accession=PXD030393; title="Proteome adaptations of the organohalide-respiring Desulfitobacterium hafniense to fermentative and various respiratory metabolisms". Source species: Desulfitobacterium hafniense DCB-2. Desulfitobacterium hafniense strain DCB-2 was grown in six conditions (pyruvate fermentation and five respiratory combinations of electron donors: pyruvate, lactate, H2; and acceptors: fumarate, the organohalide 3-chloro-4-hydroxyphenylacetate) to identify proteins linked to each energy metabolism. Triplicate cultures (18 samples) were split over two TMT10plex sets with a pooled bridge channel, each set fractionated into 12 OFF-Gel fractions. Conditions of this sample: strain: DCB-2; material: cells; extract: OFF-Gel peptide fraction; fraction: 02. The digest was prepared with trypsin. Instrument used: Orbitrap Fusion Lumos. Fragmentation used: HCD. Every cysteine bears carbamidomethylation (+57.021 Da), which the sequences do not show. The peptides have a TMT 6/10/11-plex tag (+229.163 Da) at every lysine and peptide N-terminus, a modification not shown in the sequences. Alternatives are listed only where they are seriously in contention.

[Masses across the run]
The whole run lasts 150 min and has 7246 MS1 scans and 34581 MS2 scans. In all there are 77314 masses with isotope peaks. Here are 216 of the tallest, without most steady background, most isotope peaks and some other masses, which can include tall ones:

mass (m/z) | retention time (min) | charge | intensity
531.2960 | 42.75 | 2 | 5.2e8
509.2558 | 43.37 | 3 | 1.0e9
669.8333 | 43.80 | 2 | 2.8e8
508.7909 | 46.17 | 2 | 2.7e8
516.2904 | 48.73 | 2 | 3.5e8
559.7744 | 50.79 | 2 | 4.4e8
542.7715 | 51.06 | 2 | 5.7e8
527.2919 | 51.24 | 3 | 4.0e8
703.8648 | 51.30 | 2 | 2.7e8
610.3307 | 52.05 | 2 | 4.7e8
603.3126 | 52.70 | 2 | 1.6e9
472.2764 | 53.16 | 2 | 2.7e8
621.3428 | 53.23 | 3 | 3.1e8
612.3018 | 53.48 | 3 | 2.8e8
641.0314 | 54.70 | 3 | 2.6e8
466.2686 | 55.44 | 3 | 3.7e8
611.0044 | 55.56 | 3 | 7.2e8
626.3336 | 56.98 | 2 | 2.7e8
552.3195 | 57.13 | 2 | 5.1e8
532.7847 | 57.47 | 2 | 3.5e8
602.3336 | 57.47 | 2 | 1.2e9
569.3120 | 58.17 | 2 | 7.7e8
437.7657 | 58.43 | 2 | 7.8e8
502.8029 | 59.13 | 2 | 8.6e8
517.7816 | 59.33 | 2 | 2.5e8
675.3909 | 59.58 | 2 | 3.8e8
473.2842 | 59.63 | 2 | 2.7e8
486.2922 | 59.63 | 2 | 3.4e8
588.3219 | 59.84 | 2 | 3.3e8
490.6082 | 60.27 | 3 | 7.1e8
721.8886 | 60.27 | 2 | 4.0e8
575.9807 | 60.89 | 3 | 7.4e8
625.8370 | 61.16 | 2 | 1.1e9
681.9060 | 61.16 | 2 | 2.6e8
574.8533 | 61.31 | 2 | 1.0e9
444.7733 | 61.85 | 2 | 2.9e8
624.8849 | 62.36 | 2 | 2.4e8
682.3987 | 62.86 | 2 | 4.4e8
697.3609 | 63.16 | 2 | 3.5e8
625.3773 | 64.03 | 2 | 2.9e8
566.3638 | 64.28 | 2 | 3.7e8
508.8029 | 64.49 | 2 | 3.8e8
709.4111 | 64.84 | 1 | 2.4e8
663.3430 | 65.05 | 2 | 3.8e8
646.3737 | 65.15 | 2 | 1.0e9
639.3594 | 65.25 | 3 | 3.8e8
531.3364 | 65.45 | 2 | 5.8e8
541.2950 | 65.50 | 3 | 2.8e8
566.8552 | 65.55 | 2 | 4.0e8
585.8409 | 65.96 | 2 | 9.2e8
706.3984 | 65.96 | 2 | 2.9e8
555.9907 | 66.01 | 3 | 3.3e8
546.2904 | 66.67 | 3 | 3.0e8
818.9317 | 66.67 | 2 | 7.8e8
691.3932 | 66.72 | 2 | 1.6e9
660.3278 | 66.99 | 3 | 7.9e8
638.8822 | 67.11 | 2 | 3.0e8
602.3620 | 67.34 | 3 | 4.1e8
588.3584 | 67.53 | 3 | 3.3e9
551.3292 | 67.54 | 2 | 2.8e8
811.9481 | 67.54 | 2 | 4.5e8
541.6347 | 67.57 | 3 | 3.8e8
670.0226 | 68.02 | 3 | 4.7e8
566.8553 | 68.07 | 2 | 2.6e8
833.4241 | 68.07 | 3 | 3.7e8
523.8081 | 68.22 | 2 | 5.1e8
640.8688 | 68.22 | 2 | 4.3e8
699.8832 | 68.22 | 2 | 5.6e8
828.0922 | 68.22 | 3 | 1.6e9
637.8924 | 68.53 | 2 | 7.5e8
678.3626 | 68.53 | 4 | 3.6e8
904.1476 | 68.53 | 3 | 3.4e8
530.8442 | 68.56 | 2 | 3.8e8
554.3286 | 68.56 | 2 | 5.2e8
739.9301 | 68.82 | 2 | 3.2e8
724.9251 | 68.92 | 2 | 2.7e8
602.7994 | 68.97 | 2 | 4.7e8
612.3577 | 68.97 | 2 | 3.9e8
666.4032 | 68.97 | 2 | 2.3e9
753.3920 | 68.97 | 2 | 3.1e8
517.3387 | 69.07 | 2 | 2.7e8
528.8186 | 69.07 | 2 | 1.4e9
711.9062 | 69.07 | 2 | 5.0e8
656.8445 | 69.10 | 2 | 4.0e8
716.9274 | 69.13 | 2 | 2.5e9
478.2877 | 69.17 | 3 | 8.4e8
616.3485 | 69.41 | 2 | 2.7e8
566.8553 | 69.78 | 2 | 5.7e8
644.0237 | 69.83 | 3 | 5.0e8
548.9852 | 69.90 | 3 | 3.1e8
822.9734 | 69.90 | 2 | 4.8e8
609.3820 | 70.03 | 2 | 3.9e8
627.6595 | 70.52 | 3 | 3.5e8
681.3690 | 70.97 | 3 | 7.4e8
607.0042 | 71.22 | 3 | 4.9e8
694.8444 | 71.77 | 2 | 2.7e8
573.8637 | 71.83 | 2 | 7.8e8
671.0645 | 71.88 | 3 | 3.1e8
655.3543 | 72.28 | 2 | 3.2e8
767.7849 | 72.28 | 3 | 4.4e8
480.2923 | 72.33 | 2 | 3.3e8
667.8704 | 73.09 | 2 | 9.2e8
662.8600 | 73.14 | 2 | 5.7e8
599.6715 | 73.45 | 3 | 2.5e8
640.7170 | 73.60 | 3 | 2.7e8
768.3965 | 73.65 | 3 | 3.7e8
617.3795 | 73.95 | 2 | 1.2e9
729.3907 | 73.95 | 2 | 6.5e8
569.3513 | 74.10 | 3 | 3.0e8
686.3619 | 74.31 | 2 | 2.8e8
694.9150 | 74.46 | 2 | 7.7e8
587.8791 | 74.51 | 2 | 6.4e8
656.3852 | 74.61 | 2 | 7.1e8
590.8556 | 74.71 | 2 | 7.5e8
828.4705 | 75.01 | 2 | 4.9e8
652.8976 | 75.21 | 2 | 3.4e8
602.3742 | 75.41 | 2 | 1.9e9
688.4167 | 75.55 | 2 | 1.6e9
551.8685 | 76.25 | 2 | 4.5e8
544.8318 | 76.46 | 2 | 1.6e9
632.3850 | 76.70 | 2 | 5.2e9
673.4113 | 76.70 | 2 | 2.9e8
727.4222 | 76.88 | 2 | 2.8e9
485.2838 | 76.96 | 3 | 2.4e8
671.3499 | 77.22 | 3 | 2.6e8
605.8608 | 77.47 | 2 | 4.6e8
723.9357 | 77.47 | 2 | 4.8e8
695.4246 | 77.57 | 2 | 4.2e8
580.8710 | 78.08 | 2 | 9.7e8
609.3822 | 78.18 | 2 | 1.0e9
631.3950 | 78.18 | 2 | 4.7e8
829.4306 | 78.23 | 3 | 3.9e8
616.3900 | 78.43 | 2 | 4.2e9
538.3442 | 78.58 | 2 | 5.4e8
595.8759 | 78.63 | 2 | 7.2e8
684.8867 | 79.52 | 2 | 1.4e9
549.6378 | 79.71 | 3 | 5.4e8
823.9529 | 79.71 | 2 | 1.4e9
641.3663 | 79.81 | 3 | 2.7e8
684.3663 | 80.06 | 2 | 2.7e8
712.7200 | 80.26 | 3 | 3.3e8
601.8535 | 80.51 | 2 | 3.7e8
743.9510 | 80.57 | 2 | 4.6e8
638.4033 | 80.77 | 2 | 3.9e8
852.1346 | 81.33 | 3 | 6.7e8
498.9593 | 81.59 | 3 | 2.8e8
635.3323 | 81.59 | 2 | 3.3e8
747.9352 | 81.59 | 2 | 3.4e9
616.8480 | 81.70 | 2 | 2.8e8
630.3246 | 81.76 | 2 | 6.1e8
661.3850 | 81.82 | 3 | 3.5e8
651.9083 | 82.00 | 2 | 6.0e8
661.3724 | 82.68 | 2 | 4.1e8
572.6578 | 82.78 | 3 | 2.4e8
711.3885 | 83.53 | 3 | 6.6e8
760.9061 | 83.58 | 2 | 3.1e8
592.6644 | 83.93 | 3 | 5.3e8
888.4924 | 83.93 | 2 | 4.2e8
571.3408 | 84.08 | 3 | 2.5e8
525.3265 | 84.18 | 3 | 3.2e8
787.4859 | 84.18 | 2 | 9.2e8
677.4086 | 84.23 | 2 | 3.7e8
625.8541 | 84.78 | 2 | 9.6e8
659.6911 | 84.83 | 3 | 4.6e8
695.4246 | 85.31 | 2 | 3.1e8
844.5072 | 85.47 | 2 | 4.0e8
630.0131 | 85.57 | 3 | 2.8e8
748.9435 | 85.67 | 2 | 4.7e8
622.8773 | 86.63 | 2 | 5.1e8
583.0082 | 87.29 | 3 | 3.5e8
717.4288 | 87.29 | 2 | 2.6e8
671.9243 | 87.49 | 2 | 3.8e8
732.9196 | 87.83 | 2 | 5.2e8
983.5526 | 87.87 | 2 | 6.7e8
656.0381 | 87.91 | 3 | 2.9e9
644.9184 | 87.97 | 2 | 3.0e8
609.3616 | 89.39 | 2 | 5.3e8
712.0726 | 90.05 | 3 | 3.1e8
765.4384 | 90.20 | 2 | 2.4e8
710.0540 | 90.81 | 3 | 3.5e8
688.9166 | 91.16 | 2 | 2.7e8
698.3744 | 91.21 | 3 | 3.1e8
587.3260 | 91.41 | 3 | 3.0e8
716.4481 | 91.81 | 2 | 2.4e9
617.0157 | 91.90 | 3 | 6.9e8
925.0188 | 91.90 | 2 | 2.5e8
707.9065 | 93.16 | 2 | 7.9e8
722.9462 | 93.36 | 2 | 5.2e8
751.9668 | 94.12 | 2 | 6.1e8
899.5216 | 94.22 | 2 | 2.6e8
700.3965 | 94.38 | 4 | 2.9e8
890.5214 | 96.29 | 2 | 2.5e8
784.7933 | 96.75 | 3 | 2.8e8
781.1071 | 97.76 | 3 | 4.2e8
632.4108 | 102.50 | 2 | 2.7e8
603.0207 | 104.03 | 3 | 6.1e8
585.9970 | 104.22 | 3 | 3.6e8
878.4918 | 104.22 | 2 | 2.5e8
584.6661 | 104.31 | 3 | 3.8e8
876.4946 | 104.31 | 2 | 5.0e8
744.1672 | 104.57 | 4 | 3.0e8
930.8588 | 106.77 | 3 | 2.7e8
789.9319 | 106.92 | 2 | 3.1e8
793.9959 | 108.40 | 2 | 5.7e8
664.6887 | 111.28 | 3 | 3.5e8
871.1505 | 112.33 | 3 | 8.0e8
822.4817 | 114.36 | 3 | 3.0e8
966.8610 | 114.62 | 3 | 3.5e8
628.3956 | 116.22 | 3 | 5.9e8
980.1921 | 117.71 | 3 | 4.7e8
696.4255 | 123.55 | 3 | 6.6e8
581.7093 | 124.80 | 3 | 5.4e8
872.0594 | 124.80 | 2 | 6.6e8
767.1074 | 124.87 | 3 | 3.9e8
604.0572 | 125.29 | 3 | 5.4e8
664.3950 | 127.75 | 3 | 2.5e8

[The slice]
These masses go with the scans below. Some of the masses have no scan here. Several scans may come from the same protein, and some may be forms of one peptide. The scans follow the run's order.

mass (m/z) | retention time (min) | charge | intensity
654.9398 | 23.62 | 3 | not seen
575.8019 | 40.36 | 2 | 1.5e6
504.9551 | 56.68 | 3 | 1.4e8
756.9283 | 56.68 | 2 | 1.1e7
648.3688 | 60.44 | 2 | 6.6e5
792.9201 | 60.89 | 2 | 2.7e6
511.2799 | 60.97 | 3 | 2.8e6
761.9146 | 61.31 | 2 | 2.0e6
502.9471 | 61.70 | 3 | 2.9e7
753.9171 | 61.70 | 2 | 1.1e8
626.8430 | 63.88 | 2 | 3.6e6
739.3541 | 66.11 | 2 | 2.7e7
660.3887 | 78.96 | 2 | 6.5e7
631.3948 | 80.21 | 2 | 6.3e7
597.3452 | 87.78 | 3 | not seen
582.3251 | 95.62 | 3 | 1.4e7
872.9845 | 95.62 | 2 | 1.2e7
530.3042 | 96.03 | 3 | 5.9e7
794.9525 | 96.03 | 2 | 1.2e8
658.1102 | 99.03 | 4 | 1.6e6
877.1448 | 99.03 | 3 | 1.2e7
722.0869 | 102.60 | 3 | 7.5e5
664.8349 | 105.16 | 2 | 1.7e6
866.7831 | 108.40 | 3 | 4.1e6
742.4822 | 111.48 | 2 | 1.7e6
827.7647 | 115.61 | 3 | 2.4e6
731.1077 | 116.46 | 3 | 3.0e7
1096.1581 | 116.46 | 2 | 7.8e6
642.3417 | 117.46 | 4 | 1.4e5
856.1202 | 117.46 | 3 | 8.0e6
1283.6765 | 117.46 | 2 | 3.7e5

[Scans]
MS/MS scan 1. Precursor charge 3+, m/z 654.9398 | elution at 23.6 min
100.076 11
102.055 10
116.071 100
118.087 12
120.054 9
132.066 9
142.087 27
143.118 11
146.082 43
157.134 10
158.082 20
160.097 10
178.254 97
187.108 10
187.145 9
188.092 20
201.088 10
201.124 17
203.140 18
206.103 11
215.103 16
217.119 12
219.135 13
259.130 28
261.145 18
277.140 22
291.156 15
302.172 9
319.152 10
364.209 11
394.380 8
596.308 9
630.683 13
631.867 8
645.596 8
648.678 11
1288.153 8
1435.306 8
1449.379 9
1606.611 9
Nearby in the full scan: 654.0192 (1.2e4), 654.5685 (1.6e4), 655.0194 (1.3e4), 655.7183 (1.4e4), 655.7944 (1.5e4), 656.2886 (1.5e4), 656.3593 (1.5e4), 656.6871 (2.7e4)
Ions assigned: no ion series assigned
Top candidate: not identified

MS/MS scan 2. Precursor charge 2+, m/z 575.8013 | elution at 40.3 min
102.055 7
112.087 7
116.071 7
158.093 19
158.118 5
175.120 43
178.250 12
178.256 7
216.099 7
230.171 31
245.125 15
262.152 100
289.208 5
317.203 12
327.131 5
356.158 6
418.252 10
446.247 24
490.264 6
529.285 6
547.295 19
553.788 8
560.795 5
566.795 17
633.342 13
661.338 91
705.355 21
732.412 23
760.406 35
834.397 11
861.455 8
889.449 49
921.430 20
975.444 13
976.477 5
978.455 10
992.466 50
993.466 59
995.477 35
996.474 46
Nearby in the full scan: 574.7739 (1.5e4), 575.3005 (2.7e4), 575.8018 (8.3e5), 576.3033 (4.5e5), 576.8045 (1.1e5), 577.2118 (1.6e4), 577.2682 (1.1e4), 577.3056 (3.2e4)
Ions assigned: [(175.120, "y1"), (262.152, "y2"), (490.264, "y4"), (705.355, "y6"), (834.397, "y7"), (317.203, "b1"), (446.247, "b2"), (547.295, "b3"), (661.338, "b4"), (760.406, "b5"), (889.449, "b6"), (976.477, "b7"), (158.093, "y1-NH3"), (245.125, "y2-NH3"), (529.285, "b3-H2O"), (289.208, "a1"), (418.252, "a2"), (633.342, "a4"), (732.412, "a5"), (861.455, "a6"), (566.795, "parent-H2O^2"), (216.099, "int TN"), (102.055, "imm(E)"), (112.087, "imm(R-NH3)"), (230.171, "whole tag")]
Top candidate: SETNVESR [almost certain, 99%]
Protein: ATPase (Dhaf_0055, B8FY19)

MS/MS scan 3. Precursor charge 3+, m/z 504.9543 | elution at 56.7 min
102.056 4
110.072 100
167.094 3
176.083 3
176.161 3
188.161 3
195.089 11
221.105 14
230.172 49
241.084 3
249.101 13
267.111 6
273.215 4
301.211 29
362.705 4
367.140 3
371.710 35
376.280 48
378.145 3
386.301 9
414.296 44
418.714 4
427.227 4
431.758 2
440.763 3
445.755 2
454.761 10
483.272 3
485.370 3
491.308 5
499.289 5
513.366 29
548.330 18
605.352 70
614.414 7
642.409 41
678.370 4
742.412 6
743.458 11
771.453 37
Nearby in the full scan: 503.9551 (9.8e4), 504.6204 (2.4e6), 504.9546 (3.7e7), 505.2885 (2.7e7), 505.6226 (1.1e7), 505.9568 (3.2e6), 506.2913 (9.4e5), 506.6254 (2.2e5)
Ions assigned: [(376.280, "y1"), (491.308, "y2"), (548.330, "y3"), (605.352, "y4"), (742.412, "y5"), (371.710, "y5^2"), (301.211, "b1"), (414.296, "b2"), (513.366, "b3"), (642.409, "b4"), (771.453, "b5"), (454.761, "b6^2"), (483.272, "b7^2"), (362.705, "y5-H2O^2"), (427.227, "y6-H2O^2"), (445.755, "b6-H2O^2"), (273.215, "a1"), (386.301, "a2"), (485.370, "a3"), (614.414, "a4"), (743.458, "a5"), (167.094, "int HG-CO"), (195.089, "int HG"), (249.101, "int EH-H2O"), (267.111, "int EH"), (367.140, "int HGGD"), (102.056, "imm(E)"), (110.072, "imm(H)"), (230.172, "whole tag")]
Top candidate: AIVEEHGGDK [almost certain, 99%]
Protein: Formate dehydrogenase (Dhaf_1509, B8FP36)

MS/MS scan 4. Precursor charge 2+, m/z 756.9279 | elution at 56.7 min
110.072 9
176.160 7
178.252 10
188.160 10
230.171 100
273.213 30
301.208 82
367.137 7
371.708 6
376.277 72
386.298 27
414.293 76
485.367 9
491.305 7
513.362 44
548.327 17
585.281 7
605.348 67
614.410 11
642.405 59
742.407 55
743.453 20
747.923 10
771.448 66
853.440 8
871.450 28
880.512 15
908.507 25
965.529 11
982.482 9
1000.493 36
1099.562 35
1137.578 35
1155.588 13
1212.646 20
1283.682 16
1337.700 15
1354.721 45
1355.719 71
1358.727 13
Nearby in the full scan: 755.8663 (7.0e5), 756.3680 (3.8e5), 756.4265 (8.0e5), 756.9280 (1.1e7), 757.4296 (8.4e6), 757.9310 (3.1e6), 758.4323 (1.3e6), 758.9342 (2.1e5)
The same neutral mass as scan 3, in a different charge state and at about the same time. The peaks in common include that scan's b4, b5, y1, y2, y3, y4, y5 and y5^2.
Ions assigned: [(376.277, "y1"), (491.305, "y2"), (548.327, "y3"), (605.348, "y4"), (742.407, "y5"), (371.708, "y5^2"), (871.450, "y6"), (1000.493, "y7"), (1099.562, "y8"), (1212.646, "y9"), (301.208, "b1"), (414.293, "b2"), (513.362, "b3"), (642.405, "b4"), (771.448, "b5"), (908.507, "b6"), (965.529, "b7"), (1137.578, "b9"), (853.440, "y6-H2O"), (982.482, "y7-H2O"), (273.213, "a1"), (386.298, "a2"), (485.367, "a3"), (614.410, "a4"), (743.453, "a5"), (880.512, "a6"), (747.923, "parent-H2O^2"), (367.137, "int HGGD"), (110.072, "imm(H)"), (230.171, "whole tag")]
Top candidate: AIVEEHGGDK [almost certain, 99%]
Protein: Formate dehydrogenase (Dhaf_1509, B8FP36)

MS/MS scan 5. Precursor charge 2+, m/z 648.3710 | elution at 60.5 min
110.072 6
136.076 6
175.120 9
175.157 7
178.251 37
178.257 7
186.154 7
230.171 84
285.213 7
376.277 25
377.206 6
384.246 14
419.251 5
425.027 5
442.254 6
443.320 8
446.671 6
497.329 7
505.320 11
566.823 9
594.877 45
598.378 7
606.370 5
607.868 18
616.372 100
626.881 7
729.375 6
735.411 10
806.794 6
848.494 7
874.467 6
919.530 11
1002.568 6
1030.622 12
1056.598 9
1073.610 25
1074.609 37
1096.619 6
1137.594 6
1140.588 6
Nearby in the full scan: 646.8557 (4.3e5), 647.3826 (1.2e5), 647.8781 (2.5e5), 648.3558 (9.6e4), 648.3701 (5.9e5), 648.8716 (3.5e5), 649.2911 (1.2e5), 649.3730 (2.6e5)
Ions assigned: [(376.277, "y1"), (505.320, "y2"), (735.411, "y4"), (848.494, "y5"), (919.530, "y6"), (377.206, "b1"), (384.246, "b2-CH4SO"), (497.329, "b3-CH4SO"), (598.378, "b4-CH4SO"), (616.372, "parent-CH4SO^2"), (230.171, "whole tag")]
Top candidate: M[Oxidation]AITEEK [highly likely, 85%]
Protein: Formate dehydrogenase (Dhaf_1509, B8FP36)

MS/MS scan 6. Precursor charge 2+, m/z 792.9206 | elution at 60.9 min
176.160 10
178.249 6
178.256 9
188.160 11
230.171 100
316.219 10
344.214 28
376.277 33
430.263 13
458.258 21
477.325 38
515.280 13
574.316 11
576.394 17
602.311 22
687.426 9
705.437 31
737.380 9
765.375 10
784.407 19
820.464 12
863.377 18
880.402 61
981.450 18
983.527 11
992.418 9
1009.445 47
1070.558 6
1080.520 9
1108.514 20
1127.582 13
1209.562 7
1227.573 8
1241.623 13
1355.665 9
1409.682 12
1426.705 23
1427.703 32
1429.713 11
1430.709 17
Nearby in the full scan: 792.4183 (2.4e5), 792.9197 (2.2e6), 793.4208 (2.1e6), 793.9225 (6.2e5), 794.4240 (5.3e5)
Ions assigned: [(376.277, "y1"), (477.325, "y2"), (576.394, "y3"), (705.437, "y4"), (820.464, "y5"), (983.527, "y6"), (1070.558, "y7"), (1127.582, "y8"), (1241.623, "y9"), (344.214, "b1"), (458.258, "b2"), (515.280, "b3"), (602.311, "b4"), (765.375, "b5"), (880.402, "b6"), (1009.445, "b7"), (1108.514, "b8"), (1209.562, "b9"), (687.426, "y4-H2O"), (863.377, "b6-NH3"), (992.418, "b7-NH3"), (316.219, "a1"), (430.263, "a2"), (574.316, "a4"), (737.380, "a5"), (981.450, "a7"), (1080.520, "a8"), (784.407, "parent-NH3^2"), (230.171, "whole tag")]
Top candidate: NNGSYDEVTK [almost certain, 99%]
Protein: Iron-containing alcohol dehydrogenase (Dhaf_0588, B8FV08)

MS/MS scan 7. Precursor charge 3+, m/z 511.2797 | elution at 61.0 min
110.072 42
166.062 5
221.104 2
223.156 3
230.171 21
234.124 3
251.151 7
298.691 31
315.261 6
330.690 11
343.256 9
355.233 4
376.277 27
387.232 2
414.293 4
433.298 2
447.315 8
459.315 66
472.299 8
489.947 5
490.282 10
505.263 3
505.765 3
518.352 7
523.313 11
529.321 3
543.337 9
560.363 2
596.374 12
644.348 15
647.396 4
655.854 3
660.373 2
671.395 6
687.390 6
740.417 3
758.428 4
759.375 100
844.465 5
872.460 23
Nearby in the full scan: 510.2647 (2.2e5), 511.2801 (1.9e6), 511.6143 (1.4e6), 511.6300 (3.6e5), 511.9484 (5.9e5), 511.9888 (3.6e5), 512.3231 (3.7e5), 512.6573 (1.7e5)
Ions assigned: [(376.277, "y1"), (523.313, "y2"), (660.373, "y3"), (330.690, "y3^2"), (387.232, "y4^2"), (343.256, "b1"), (472.299, "b2"), (529.321, "b3"), (644.348, "b4"), (759.375, "b5"), (872.460, "b6"), (505.263, "b7^2"), (459.315, "y2-CH4SO"), (596.374, "y3-CH4SO"), (298.691, "y3-CH4SO^2"), (355.233, "y4-CH4SO^2"), (315.261, "a1"), (844.465, "a6"), (489.947, "parent-CH4SO^3"), (223.156, "int IH-CO"), (251.151, "int IH"), (110.072, "imm(H)"), (230.171, "whole tag"), (505.765, "b7^2 13C")]
Top candidate: IEGN[Deamidated]DIHM[Oxidation]K [almost certain, 99%]
Protein: Formate dehydrogenase (Dhaf_1509, B8FP36)

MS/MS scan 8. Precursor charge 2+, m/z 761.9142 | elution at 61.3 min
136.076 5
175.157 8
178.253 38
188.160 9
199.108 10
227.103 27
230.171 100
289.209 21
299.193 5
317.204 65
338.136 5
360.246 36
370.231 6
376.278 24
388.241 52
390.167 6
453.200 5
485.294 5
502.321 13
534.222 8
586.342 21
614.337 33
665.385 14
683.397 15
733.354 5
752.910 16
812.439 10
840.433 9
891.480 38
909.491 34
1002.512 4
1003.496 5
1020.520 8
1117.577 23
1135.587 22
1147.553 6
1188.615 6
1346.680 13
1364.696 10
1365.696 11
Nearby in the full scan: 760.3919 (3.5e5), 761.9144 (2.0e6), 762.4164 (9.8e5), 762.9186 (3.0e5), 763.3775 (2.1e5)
Ions assigned: no ion series assigned
Top candidate: not identified

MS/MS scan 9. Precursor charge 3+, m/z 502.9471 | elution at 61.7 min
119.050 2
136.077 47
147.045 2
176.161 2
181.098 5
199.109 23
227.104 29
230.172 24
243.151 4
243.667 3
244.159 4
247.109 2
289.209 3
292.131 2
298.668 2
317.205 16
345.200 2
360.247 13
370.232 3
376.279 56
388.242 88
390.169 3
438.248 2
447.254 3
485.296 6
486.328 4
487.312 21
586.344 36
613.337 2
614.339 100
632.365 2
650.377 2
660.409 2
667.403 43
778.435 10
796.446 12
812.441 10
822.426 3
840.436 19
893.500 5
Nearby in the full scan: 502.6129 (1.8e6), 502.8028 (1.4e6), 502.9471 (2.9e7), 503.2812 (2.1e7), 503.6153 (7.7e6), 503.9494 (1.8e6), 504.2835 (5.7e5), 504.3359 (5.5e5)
Ions assigned: [(376.279, "y1"), (667.403, "y3"), (796.446, "y4"), (893.500, "y5"), (447.254, "y5^2"), (317.205, "b1"), (388.242, "b2"), (485.296, "b3"), (614.339, "b4"), (840.436, "b6"), (486.328, "y2-H2O"), (487.312, "y2-NH3"), (244.159, "y2-NH3^2"), (650.377, "y3-NH3"), (778.435, "y4-H2O"), (438.248, "y5-H2O^2"), (370.232, "b2-H2O"), (822.426, "b6-H2O"), (289.209, "a1"), (360.247, "a2"), (586.344, "a4"), (812.441, "a6"), (199.109, "int PE-CO"), (227.104, "int PE"), (292.131, "int YQ"), (390.169, "int PEY"), (136.077, "imm(Y)"), (230.172, "whole tag")]
Top candidate: SAPEPEYQK [almost certain, 99%]
Protein: Formate dehydrogenase (Dhaf_1509, B8FP36)

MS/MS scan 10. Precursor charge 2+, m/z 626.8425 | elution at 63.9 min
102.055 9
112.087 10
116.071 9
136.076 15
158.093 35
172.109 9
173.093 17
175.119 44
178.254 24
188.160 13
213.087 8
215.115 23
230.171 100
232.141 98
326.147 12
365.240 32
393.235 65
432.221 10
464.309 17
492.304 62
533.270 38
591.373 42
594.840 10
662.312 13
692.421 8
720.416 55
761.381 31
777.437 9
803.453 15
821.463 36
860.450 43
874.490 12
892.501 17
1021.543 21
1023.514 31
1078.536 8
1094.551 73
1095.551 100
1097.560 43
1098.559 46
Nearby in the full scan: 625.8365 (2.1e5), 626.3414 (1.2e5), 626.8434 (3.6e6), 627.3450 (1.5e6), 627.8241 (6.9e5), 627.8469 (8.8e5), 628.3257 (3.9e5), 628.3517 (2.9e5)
Ions assigned: [(175.119, "y1"), (232.141, "y2"), (432.221, "y4"), (533.270, "y5"), (662.312, "y6"), (761.381, "y7"), (860.450, "y8"), (393.235, "b1"), (492.304, "b2"), (591.373, "b3"), (720.416, "b4"), (821.463, "b5"), (892.501, "b6"), (1021.543, "b7"), (158.093, "y1-NH3"), (215.115, "y2-NH3"), (803.453, "b5-H2O"), (874.490, "b6-H2O"), (365.240, "a1"), (464.309, "a2"), (692.421, "a4"), (173.093, "int TA"), (102.055, "imm(E)"), (112.087, "imm(R-NH3)"), (136.076, "imm(Y)"), (230.171, "whole tag")]
Top candidate: YVVETAEGR [almost certain, 99%]
Protein: Adenine DNA glycosylase (Dhaf_4428, B8FVN1)

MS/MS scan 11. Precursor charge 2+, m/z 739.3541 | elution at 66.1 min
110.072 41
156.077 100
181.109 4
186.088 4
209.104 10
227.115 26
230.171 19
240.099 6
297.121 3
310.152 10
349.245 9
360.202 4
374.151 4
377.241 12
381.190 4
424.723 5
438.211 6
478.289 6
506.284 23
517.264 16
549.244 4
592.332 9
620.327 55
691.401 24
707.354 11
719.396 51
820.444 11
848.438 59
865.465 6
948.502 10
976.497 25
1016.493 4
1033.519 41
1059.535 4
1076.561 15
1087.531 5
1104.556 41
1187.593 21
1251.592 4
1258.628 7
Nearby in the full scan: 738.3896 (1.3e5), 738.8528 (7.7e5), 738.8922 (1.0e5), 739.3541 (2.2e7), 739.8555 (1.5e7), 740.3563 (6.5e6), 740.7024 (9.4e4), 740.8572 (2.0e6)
Ions assigned: [(156.077, "y1"), (227.115, "y2"), (374.151, "y3"), (377.241, "b1"), (506.284, "b2"), (620.327, "b3"), (719.396, "b4"), (848.438, "b5"), (976.497, "b6"), (1033.519, "b7"), (1104.556, "b8"), (1251.592, "b9"), (209.104, "y2-H2O"), (310.152, "y3-CH4SO"), (381.190, "y4-CH4SO"), (438.211, "y5-CH4SO"), (1016.493, "b7-NH3"), (1087.531, "b8-NH3"), (1187.593, "b9-CH4SO"), (1258.628, "b10-CH4SO"), (349.245, "a1"), (478.289, "a2"), (592.332, "a3"), (691.401, "a4"), (820.444, "a5"), (948.502, "a6"), (1076.561, "a8"), (707.354, "parent-CH4SO^2"), (186.088, "int QG"), (110.072, "imm(H)"), (230.171, "whole tag")]
Top candidate: FENVEQGAM[Oxidation]AH [almost certain, 99%]
Protein: DUF1858 domain-containing protein (Dhaf_1071, B8FZQ7)

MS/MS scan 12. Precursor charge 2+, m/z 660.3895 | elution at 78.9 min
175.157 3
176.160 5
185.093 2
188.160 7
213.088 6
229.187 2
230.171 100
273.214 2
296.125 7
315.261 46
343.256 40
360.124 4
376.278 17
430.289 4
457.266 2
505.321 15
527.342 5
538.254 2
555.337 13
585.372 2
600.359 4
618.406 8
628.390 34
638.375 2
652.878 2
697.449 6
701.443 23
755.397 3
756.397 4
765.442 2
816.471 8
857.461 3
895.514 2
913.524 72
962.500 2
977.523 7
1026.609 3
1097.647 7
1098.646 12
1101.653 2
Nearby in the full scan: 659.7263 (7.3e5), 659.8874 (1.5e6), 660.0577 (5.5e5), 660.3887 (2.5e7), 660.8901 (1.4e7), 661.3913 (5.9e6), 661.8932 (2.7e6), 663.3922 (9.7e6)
Ions assigned: [(376.278, "y1"), (505.321, "y2"), (618.406, "y3"), (765.442, "y4"), (977.523, "y6"), (343.256, "b1"), (555.337, "b3"), (701.443, "y4-CH4SO"), (816.471, "y5-CH4SO"), (913.524, "y6-CH4SO"), (638.375, "b4-CH4SO"), (315.261, "a1"), (527.342, "a3"), (628.390, "parent-CH4SO^2"), (360.124, "int PDM[Oxidation]"), (230.171, "whole tag")]
Top candidate: IPDM[Oxidation]IEK [almost certain, 99%]
Protein: Formate dehydrogenase (Dhaf_1509, B8FP36)

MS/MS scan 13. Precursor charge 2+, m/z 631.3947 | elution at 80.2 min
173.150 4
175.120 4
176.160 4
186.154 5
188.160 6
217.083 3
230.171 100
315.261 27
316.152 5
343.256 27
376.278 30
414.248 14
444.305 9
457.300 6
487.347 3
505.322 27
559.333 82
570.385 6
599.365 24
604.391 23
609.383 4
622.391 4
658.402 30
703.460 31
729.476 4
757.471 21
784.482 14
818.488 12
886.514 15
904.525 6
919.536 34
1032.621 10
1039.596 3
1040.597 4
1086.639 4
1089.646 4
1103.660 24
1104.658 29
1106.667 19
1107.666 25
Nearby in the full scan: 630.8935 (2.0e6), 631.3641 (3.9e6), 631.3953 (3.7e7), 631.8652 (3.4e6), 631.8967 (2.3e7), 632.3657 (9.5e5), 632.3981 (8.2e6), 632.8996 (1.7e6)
Ions assigned: [(376.278, "y1"), (505.322, "y2"), (604.391, "y3"), (703.460, "y4"), (818.488, "y5"), (919.536, "y6"), (343.256, "b1"), (444.305, "b2"), (559.333, "b3"), (658.402, "b4"), (757.471, "b5"), (886.514, "b6"), (315.261, "a1"), (729.476, "a5"), (622.391, "parent-H2O^2"), (217.083, "int TD"), (316.152, "int TDV"), (230.171, "whole tag")]
Top candidate: ITDVVEK [almost certain, 99%]
Protein: DUF1858 domain-containing protein (Dhaf_1071, B8FZQ7)

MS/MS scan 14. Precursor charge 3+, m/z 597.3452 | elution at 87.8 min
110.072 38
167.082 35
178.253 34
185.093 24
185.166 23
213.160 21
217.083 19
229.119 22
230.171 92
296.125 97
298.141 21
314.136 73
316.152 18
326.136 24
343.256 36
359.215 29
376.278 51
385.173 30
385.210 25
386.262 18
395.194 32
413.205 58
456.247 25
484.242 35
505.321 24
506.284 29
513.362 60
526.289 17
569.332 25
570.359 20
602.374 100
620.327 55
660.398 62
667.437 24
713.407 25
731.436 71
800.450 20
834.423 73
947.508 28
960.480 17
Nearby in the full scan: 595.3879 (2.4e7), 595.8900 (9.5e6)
Ions assigned: [(505.321, "y2"), (602.374, "y3"), (343.256, "b1"), (513.362, "b3"), (660.398, "b4"), (731.436, "b5"), (713.407, "y4-NH3"), (667.437, "b5-CH4SO"), (230.171, "whole tag")]
Top candidate: LIGM[Oxidation]ALTDQPKE [almost certain, 99%]
Protein: ATPase (Dhaf_0055, B8FY19)

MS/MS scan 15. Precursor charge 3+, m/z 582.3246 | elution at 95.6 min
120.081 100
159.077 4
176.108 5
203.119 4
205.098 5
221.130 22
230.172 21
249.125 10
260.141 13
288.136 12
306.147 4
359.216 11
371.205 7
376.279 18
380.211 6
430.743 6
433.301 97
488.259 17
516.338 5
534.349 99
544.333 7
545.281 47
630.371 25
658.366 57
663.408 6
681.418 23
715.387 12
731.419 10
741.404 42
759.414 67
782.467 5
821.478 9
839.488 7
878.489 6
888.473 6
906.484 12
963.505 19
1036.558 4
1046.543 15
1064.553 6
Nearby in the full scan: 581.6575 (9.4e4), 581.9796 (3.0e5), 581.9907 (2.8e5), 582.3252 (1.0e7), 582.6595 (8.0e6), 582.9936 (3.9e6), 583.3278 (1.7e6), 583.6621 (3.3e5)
Ions assigned: [(376.279, "y1"), (433.301, "y2"), (534.349, "y3"), (681.418, "y4"), (782.467, "y5"), (839.488, "y6"), (359.216, "b1"), (488.259, "b2"), (545.281, "b3"), (658.366, "b4"), (759.414, "b5"), (906.484, "b6"), (963.505, "b7"), (1064.553, "b8"), (516.338, "y3-H2O"), (663.408, "y4-H2O"), (821.478, "y6-H2O"), (741.404, "b5-H2O"), (888.473, "b6-H2O"), (1046.543, "b8-H2O"), (630.371, "a4"), (731.419, "a5"), (878.489, "a6"), (1036.558, "a8"), (159.077, "int GT"), (205.098, "int FG"), (221.130, "int TF-CO"), (249.125, "int TF"), (288.136, "int TFG-H2O"), (306.147, "int TFG"), (120.081, "imm(F)"), (230.172, "whole tag")]
Top candidate: EEGLTFGTFTGK [almost certain, 99%]
Protein: Formate dehydrogenase (Dhaf_1509, B8FP36)

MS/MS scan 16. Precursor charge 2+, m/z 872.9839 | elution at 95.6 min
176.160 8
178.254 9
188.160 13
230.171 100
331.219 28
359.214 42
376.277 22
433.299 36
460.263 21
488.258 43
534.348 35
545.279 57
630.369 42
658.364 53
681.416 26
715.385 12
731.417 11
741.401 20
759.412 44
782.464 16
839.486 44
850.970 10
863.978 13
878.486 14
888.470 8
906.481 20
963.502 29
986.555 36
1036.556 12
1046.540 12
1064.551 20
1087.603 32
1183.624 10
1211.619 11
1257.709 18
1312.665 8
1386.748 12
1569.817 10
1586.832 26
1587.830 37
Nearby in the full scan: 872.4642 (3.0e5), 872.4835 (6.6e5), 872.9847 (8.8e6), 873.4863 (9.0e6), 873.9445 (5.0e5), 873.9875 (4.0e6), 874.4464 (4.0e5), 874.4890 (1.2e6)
Same neutral mass as scan 15, in a different charge state and at about the same time. Shared peaks include that scan's b7, b8, y1, y2, y3, y4, y5 and y6.
Ions assigned: [(376.277, "y1"), (433.299, "y2"), (534.348, "y3"), (681.416, "y4"), (782.464, "y5"), (839.486, "y6"), (986.555, "y7"), (1087.603, "y8"), (1257.709, "y10"), (1386.748, "y11"), (359.214, "b1"), (488.258, "b2"), (545.279, "b3"), (658.364, "b4"), (759.412, "b5"), (906.481, "b6"), (963.502, "b7"), (1064.551, "b8"), (1211.619, "b9"), (1312.665, "b10"), (741.401, "b5-H2O"), (888.470, "b6-H2O"), (1046.540, "b8-H2O"), (331.219, "a1"), (460.263, "a2"), (630.369, "a4"), (731.417, "a5"), (878.486, "a6"), (1036.556, "a8"), (1183.624, "a9"), (863.978, "parent-H2O^2"), (230.171, "whole tag")]
Top candidate: EEGLTFGTFTGK [almost certain, 99%]
Protein: Formate dehydrogenase (Dhaf_1509, B8FP36)

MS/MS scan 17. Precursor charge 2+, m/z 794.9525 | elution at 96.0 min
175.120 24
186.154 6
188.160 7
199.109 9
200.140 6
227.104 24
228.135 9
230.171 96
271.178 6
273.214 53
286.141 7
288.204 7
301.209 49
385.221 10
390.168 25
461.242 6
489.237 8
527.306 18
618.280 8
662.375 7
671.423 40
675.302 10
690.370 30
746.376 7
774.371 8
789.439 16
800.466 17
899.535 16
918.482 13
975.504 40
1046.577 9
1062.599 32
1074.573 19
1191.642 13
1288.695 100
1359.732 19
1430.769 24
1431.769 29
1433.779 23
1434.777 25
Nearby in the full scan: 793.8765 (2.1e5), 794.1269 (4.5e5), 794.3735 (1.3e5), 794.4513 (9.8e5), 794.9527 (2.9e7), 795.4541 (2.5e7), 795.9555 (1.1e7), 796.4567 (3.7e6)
Ions assigned: [(175.120, "y1"), (288.204, "y2"), (671.423, "y6"), (800.466, "y7"), (899.535, "y8"), (1062.599, "y9"), (1191.642, "y10"), (1288.695, "y11"), (301.209, "b1"), (527.306, "b3"), (690.370, "b4"), (789.439, "b5"), (918.482, "b6"), (975.504, "b7"), (1074.573, "b8"), (271.178, "y2-NH3"), (385.221, "y3-NH3"), (273.214, "a1"), (662.375, "a4"), (1046.577, "a8"), (199.109, "int PE-CO"), (200.140, "int IN-CO"), (227.104, "int PE"), (228.135, "int IN"), (286.141, "int VEG"), (390.168, "int PEY"), (489.237, "int PEYV"), (618.280, "int PEYVE"), (675.302, "int PEYVEG"), (230.171, "whole tag")]
Top candidate: APEYVEGVINLR [almost certain, 99%]
Protein: Chemotaxis protein CheW (Dhaf_4154, B8FTS0)

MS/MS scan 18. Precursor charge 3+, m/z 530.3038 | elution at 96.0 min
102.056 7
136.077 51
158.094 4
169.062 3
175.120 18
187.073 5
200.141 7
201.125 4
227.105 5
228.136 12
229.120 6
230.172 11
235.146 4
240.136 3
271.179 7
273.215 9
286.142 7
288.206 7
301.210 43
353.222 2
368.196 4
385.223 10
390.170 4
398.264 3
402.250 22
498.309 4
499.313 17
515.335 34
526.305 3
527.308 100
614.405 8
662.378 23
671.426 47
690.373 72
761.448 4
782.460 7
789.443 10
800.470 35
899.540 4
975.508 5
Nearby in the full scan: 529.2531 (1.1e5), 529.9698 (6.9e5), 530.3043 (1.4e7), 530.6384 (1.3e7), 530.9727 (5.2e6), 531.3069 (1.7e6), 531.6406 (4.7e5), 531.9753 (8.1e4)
Same neutral mass as scan 17, at another charge and at about the same time. Shared peaks include scan 17's b4, b5, b7, y1, y2, y6, y7 and y8.
Ions assigned: [(175.120, "y1"), (288.206, "y2"), (402.250, "y3"), (515.335, "y4"), (614.405, "y5"), (671.426, "y6"), (800.470, "y7"), (899.540, "y8"), (301.210, "b1"), (398.264, "b2"), (527.308, "b3"), (690.373, "b4"), (789.443, "b5"), (975.508, "b7"), (158.094, "y1-NH3"), (271.179, "y2-NH3"), (385.223, "y3-NH3"), (498.309, "y4-NH3"), (782.460, "y7-H2O"), (273.215, "a1"), (499.313, "a3"), (662.378, "a4"), (761.448, "a5"), (169.062, "int EG-H2O"), (187.073, "int EG"), (200.141, "int IN-CO"), (201.125, "int VE-CO"), (227.105, "int PE"), (228.136, "int IN"), (229.120, "int VE"), (286.142, "int VEG"), (390.170, "int PEY"), (102.056, "imm(E)"), (136.077, "imm(Y)"), (230.172, "whole tag")]
Top candidate: APEYVEGVINLR [almost certain, 99%]
Protein: Chemotaxis protein CheW (Dhaf_4154, B8FTS0)

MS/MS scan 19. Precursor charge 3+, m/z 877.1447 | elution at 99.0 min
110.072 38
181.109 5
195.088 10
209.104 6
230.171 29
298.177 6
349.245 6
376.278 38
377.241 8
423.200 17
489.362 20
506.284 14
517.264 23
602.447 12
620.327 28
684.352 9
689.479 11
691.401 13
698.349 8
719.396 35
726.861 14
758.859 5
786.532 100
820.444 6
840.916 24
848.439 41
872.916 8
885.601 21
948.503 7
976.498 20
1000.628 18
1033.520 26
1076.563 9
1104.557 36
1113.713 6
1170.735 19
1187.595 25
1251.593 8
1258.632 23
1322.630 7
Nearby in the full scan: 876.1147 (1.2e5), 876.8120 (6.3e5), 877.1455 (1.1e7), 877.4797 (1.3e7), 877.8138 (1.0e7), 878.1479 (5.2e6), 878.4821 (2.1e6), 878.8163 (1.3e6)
Against scan 11, this peptide measures about 1151.72 Da heavier. Shared peaks include that scan's b2, b3, b4, b5, b6, b7, b8 and b9.
Ions assigned: [(376.278, "y1"), (489.362, "y2"), (602.447, "y3"), (689.479, "y4"), (786.532, "y5"), (885.601, "y6"), (1000.628, "y7"), (1113.713, "y8"), (1170.735, "y9"), (377.241, "b1"), (506.284, "b2"), (620.327, "b3"), (719.396, "b4"), (848.439, "b5"), (976.498, "b6"), (1033.520, "b7"), (1104.557, "b8"), (1251.593, "b9"), (1322.630, "b10"), (758.859, "b12^2"), (872.916, "b14^2"), (1187.595, "b9-CH4SO"), (1258.632, "b10-CH4SO"), (349.245, "a1"), (691.401, "a4"), (820.444, "a5"), (948.503, "a6"), (1076.563, "a8"), (181.109, "int AH-CO"), (195.088, "int HG"), (209.104, "int AH"), (298.177, "int PSL"), (423.200, "int HGID"), (110.072, "imm(H)"), (230.171, "whole tag")]
Top candidate: FENVEQGAM[Oxidation]AHGIDVPSLIK [almost certain, 99%]
Protein: DUF1858 domain-containing protein (Dhaf_1071, B8FZQ7)

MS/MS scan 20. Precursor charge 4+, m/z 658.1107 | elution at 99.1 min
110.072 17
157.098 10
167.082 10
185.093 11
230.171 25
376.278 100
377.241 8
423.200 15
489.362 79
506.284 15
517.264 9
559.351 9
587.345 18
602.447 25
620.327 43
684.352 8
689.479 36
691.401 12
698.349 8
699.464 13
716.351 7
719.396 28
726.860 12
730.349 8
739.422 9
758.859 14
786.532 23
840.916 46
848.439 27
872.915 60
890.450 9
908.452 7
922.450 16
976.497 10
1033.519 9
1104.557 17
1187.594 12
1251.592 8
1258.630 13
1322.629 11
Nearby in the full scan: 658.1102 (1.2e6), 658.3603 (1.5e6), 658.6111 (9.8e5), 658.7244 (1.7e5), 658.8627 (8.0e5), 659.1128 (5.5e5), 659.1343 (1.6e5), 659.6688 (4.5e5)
Same neutral mass as scan 19, at another charge and at about the same time. The peaks in common include scan 19's b10, b12^2, b14^2, y1, y2, y3, y4 and y5.
Ions assigned: [(376.278, "y1"), (489.362, "y2"), (602.447, "y3"), (689.479, "y4"), (786.532, "y5"), (377.241, "b1"), (506.284, "b2"), (620.327, "b3"), (719.396, "b4"), (848.439, "b5"), (976.497, "b6"), (1033.519, "b7"), (1104.557, "b8"), (1251.592, "b9"), (1322.629, "b10"), (730.349, "b11^2"), (758.859, "b12^2"), (872.915, "b14^2"), (922.450, "b15^2"), (1187.594, "b9-CH4SO"), (1258.630, "b10-CH4SO"), (691.401, "a4"), (157.098, "int PS-CO"), (167.082, "int PS-H2O"), (185.093, "int PS"), (423.200, "int HGID"), (110.072, "imm(H)"), (230.171, "whole tag")]
Top candidate: FENVEQGAM[Oxidation]AHGIDVPSLIK [almost certain, 99%]
Protein: DUF1858 domain-containing protein (Dhaf_1071, B8FZQ7)

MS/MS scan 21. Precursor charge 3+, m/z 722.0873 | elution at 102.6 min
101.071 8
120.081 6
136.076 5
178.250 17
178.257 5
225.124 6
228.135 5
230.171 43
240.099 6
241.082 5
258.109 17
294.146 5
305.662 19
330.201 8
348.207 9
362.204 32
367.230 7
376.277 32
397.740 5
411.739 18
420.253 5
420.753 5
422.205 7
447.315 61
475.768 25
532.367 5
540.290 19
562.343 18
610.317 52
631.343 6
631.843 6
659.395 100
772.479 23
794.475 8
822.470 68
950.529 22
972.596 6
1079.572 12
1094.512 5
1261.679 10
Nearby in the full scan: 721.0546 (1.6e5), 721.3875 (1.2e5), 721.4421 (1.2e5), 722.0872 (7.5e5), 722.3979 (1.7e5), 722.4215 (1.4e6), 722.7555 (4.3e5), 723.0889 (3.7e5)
Ions assigned: [(376.277, "y1"), (447.315, "y2"), (562.343, "y3"), (659.395, "y4"), (330.201, "y4^2"), (772.479, "y5"), (972.596, "y7"), (367.230, "b1"), (610.317, "b4"), (305.662, "b4^2"), (362.204, "b5^2"), (822.470, "b6"), (411.739, "b6^2"), (950.529, "b7"), (475.768, "b7^2"), (1079.572, "b8"), (540.290, "b8^2"), (1261.679, "b10-H2O"), (631.343, "b10-H2O^2"), (794.475, "a6"), (228.135, "int VQ"), (240.099, "int QE-H2O"), (258.109, "int QE"), (101.071, "imm(Q)"), (230.171, "whole tag"), (631.843, "b10-H2O^2 13C")]
Top candidate: HGADLVQELSILPDAK [almost certain, 99%]
Protein: 4Fe-4S ferredoxin iron-sulfur binding domain protein (Dhaf_2334, B8FTD1)

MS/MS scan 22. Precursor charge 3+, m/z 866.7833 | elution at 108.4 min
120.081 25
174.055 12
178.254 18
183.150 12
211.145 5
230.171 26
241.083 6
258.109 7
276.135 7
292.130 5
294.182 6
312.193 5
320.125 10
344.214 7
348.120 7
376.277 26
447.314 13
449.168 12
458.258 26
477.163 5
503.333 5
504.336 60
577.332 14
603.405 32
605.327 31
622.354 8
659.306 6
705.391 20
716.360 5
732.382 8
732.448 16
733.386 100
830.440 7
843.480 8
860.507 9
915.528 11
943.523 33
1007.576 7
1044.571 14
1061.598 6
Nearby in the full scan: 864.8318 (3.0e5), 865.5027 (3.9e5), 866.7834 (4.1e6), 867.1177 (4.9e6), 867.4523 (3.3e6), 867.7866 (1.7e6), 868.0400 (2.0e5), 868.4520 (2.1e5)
Ions assigned: [(376.277, "y1"), (447.314, "y2"), (504.336, "y3"), (603.405, "y4"), (732.448, "y5"), (860.507, "y6"), (1007.576, "y7"), (344.214, "b1"), (458.258, "b2"), (605.327, "b3"), (733.386, "b4"), (830.440, "b5"), (943.523, "b6"), (1044.571, "b7"), (843.480, "y6-NH3"), (716.360, "b4-NH3"), (577.332, "a3"), (705.391, "a4"), (915.528, "a6"), (183.150, "int PI-CO"), (211.145, "int PI"), (258.109, "int QE"), (276.135, "int FQ"), (292.130, "int TW[Dioxidation]-CO"), (294.182, "int PIT-H2O"), (312.193, "int PIT"), (320.125, "int TW[Dioxidation]"), (348.120, "int W[Dioxidation]E"), (449.168, "int TW[Dioxidation]E"), (477.163, "int W[Dioxidation]EE"), (659.306, "int PITW[Dioxidation]E"), (120.081, "imm(F)"), (230.171, "whole tag")]
Top candidate: NNFQPITW[Dioxidation]EEAFQEVGAK [highly likely, 85%]
Protein: Formate dehydrogenase (Dhaf_1509, B8FP36)

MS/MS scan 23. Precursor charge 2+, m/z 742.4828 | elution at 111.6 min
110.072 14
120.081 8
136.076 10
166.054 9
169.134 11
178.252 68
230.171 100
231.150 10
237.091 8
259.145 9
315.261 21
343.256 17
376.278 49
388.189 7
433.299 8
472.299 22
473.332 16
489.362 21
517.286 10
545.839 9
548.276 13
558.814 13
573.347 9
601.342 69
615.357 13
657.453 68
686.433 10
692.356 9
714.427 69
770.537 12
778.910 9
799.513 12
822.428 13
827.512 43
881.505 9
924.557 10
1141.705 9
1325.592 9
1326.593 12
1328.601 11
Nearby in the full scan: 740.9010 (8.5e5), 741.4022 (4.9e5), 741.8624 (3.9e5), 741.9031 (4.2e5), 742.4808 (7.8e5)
Ions assigned: [(376.278, "y1"), (489.362, "y2"), (657.453, "y4"), (770.537, "y5"), (1141.705, "y8"), (343.256, "b1"), (472.299, "b2"), (601.342, "b3"), (714.427, "b4"), (827.512, "b5"), (924.557, "b6"), (315.261, "a1"), (573.347, "a3"), (686.433, "a4"), (799.513, "a5"), (230.171, "whole tag")]
Top candidate: IEELLPAIK [almost certain, 99%]
Protein: histidine kinase (Dhaf_0197, B8FZI2)

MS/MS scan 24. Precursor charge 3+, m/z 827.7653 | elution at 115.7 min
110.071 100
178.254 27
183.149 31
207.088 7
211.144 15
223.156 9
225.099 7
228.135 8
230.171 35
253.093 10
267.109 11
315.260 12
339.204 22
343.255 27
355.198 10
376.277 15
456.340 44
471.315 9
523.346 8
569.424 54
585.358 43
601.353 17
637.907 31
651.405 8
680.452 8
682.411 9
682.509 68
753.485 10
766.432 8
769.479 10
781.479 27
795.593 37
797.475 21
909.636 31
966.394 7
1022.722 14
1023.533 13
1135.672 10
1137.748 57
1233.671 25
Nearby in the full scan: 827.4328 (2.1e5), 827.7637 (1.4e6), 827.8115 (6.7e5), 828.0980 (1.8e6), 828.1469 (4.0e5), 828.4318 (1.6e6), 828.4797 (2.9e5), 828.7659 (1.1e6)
Ions assigned: [(343.255, "b1"), (456.340, "b2"), (569.424, "b3"), (682.509, "b4"), (795.593, "b5"), (909.636, "b6"), (1022.722, "b7"), (1137.748, "b8"), (637.907, "b9^2"), (315.260, "a1"), (225.099, "int DH-CO"), (228.135, "int LN"), (253.093, "int DH"), (267.109, "int HE"), (110.071, "imm(H)"), (230.171, "whole tag")]
Top candidate: LLILLNLDHIM[Oxidation]GGEM[Oxidation]NHESA [highly likely, 90%]
Protein: Chemotaxis protein CheW (Dhaf_4154, B8FTS0)

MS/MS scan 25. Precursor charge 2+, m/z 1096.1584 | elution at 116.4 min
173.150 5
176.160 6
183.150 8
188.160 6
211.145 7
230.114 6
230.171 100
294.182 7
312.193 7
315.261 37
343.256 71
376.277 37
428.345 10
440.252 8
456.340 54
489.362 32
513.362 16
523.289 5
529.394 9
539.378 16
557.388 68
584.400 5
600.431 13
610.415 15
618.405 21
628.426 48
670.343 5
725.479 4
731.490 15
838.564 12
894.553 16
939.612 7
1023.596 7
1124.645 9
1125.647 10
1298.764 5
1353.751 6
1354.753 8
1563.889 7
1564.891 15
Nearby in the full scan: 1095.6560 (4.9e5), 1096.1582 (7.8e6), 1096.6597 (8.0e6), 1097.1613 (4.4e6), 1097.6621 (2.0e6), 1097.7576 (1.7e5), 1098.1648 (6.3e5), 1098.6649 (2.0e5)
Ions assigned: [(376.277, "y1"), (489.362, "y2"), (618.405, "y3"), (731.490, "y4"), (894.553, "y5"), (1023.596, "y6"), (1124.645, "y7"), (1353.751, "y9"), (1563.889, "y11"), (343.256, "b1"), (456.340, "b2"), (557.388, "b3"), (628.426, "b4"), (725.479, "b5"), (838.564, "b6"), (939.612, "b7"), (539.378, "b3-H2O"), (610.415, "b4-H2O"), (315.261, "a1"), (428.345, "a2"), (529.394, "a3"), (600.431, "a4"), (183.150, "int PL-CO"), (211.145, "int PL"), (230.114, "int TQ"), (294.182, "int PLT-H2O"), (312.193, "int PLT"), (440.252, "int PLTQ"), (670.343, "int PLTQTE"), (230.171, "whole tag"), (1125.647, "y7 13C"), (1354.753, "y9 13C")]
Top candidate: LLTAPLTQTEYLELK [almost certain, 99%]
Protein: Methyl-accepting chemotaxis sensory transducer (Dhaf_1610, B8FPD3)

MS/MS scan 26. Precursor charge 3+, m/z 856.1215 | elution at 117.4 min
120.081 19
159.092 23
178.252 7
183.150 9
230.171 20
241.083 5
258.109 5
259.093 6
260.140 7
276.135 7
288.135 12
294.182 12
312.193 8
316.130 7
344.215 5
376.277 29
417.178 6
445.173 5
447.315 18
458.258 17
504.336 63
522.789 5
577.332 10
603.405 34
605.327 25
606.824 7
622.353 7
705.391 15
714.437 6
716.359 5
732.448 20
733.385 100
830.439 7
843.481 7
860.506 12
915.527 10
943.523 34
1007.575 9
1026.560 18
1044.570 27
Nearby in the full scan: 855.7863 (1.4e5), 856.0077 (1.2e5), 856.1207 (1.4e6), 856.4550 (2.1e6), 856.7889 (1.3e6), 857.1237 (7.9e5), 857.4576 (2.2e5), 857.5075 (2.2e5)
Relative to scan 22, this peptide measures about 31.99 Da lighter. The peaks in common include that scan's b7, y1, y2, y3, y4, y5, y6 and y7.
Ions assigned: [(376.277, "y1"), (447.315, "y2"), (504.336, "y3"), (603.405, "y4"), (732.448, "y5"), (860.506, "y6"), (1007.575, "y7"), (344.215, "b1"), (458.258, "b2"), (605.327, "b3"), (733.385, "b4"), (830.439, "b5"), (943.523, "b6"), (1044.570, "b7"), (714.437, "y5-H2O"), (843.481, "y6-NH3"), (716.359, "b4-NH3"), (1026.560, "b7-H2O"), (577.332, "a3"), (705.391, "a4"), (915.527, "a6"), (241.083, "int EE-H2O"), (258.109, "int QE"), (259.093, "int EE"), (260.140, "int TW-CO"), (276.135, "int FQ"), (288.135, "int TW"), (294.182, "int PIT-H2O"), (312.193, "int PIT"), (316.130, "int WE"), (417.178, "int TWE"), (445.173, "int WEE"), (120.081, "imm(F)"), (159.092, "imm(W)"), (230.171, "whole tag")]
Top candidate: NNFQPITWEEAFQEVGAK [almost certain, 99%]
Protein: Formate dehydrogenase (Dhaf_1509, B8FP36)

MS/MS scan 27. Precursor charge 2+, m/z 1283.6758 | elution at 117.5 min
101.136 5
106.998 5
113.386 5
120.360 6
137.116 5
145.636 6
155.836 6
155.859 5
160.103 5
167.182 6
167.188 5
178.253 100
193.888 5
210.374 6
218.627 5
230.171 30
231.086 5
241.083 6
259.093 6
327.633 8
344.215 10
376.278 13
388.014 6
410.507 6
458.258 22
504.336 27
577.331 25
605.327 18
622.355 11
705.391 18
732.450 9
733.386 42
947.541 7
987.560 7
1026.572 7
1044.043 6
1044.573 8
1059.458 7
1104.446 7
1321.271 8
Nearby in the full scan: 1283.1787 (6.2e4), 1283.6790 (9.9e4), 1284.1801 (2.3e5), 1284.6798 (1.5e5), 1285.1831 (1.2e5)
Same neutral mass as scan 26, at another charge and at about the same time. Shared peaks include scan 26's b1, b2, b3, b4, b7, y1, y3 and y5.
Ions assigned: [(376.278, "y1"), (504.336, "y3"), (732.450, "y5"), (344.215, "b1"), (458.258, "b2"), (605.327, "b3"), (733.386, "b4"), (1044.573, "b7"), (577.331, "a3"), (705.391, "a4"), (230.171, "whole tag")]
Top candidate: NNFQPITWEEAFQEVGAK [highly likely, 90%]
Protein: Formate dehydrogenase (Dhaf_1509, B8FP36)

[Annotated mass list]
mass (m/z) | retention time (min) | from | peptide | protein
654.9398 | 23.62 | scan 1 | not assigned | -
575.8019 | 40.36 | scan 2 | SETNVESR | ATPase (B8FY19)
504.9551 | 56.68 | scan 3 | AIVEEHGGDK | Formate dehydrogenase (B8FP36)
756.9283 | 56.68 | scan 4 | AIVEEHGGDK | Formate dehydrogenase (B8FP36)
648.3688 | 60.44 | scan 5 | M[Oxidation]AITEEK | Formate dehydrogenase (B8FP36)
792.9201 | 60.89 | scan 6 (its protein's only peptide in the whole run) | NNGSYDEVTK | Iron-containing alcohol dehydrogenase (B8FV08) (rests on one peptide)
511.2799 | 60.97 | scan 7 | IEGN[Deamidated]DIHM[Oxidation]K | Formate dehydrogenase (B8FP36)
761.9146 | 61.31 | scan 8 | not assigned | -
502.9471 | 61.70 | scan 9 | SAPEPEYQK | Formate dehydrogenase (B8FP36)
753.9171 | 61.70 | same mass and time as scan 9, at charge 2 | SAPEPEYQK | Formate dehydrogenase (B8FP36)
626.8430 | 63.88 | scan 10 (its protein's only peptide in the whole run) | YVVETAEGR | Adenine DNA glycosylase (B8FVN1) (rests on one peptide)
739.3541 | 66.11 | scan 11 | FENVEQGAM[Oxidation]AH | DUF1858 domain-containing protein (B8FZQ7)
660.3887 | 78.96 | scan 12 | IPDM[Oxidation]IEK | Formate dehydrogenase (B8FP36)
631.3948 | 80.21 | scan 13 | ITDVVEK | DUF1858 domain-containing protein (B8FZQ7)
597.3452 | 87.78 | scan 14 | LIGM[Oxidation]ALTDQPKE | ATPase (B8FY19)
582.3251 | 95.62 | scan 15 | EEGLTFGTFTGK | Formate dehydrogenase (B8FP36)
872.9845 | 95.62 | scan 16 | EEGLTFGTFTGK | Formate dehydrogenase (B8FP36)
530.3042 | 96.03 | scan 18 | APEYVEGVINLR | Chemotaxis protein CheW (B8FTS0)
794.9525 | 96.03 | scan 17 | APEYVEGVINLR | Chemotaxis protein CheW (B8FTS0)
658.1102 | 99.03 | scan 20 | FENVEQGAM[Oxidation]AHGIDVPSLIK | DUF1858 domain-containing protein (B8FZQ7)
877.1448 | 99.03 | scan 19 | FENVEQGAM[Oxidation]AHGIDVPSLIK | DUF1858 domain-containing protein (B8FZQ7)
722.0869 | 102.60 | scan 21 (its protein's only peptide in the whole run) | HGADLVQELSILPDAK | 4Fe-4S ferredoxin iron-sulfur binding domain protein (B8FTD1) (rests on one peptide)
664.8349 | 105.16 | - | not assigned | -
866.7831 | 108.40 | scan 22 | NNFQPITW[Dioxidation]EEAFQEVGAK | Formate dehydrogenase (B8FP36)
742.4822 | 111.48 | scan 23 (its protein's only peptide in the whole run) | IEELLPAIK | histidine kinase (B8FZI2) (rests on one peptide)
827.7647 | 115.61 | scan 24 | LLILLNLDHIM[Oxidation]GGEM[Oxidation]NHESA | Chemotaxis protein CheW (B8FTS0)
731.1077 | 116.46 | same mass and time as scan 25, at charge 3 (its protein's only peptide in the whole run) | LLTAPLTQTEYLELK | Methyl-accepting chemotaxis sensory transducer (B8FPD3) (rests on one peptide)
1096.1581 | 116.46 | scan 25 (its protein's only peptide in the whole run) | LLTAPLTQTEYLELK | Methyl-accepting chemotaxis sensory transducer (B8FPD3) (rests on one peptide)
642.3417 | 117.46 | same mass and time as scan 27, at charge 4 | NNFQPITWEEAFQEVGAK | Formate dehydrogenase (B8FP36)
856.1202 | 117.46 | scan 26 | NNFQPITWEEAFQEVGAK | Formate dehydrogenase (B8FP36)
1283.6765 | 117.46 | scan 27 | NNFQPITWEEAFQEVGAK | Formate dehydrogenase (B8FP36)

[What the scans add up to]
- Scans 2 and 14: 2 peptides of ATPase (Dhaf_0055, B8FY19). These scans cover residues 388-395 and 439-450 of its 450 residues.
- Scans 3, 4, 5, 7, 9, 12, 15, 16, 22, 26 and 27: 7 peptides of Formate dehydrogenase (Dhaf_1509, B8FP36). These scans cover residues 70-78, 111-128, 131-140, 408-414, 430-438, 562-573 and 627-633 of its 732 residues.
- Scans 11, 13, 19 and 20: 3 peptides of DUF1858 domain-containing protein (Dhaf_1071, B8FZQ7). These scans cover residues 8-14 and 37-56 of its 66 residues.
- Scans 17, 18 and 24: 2 peptides of Chemotaxis protein CheW (Dhaf_4154, B8FTS0). These scans cover residues 38-49 and 128-147 of its 147 residues.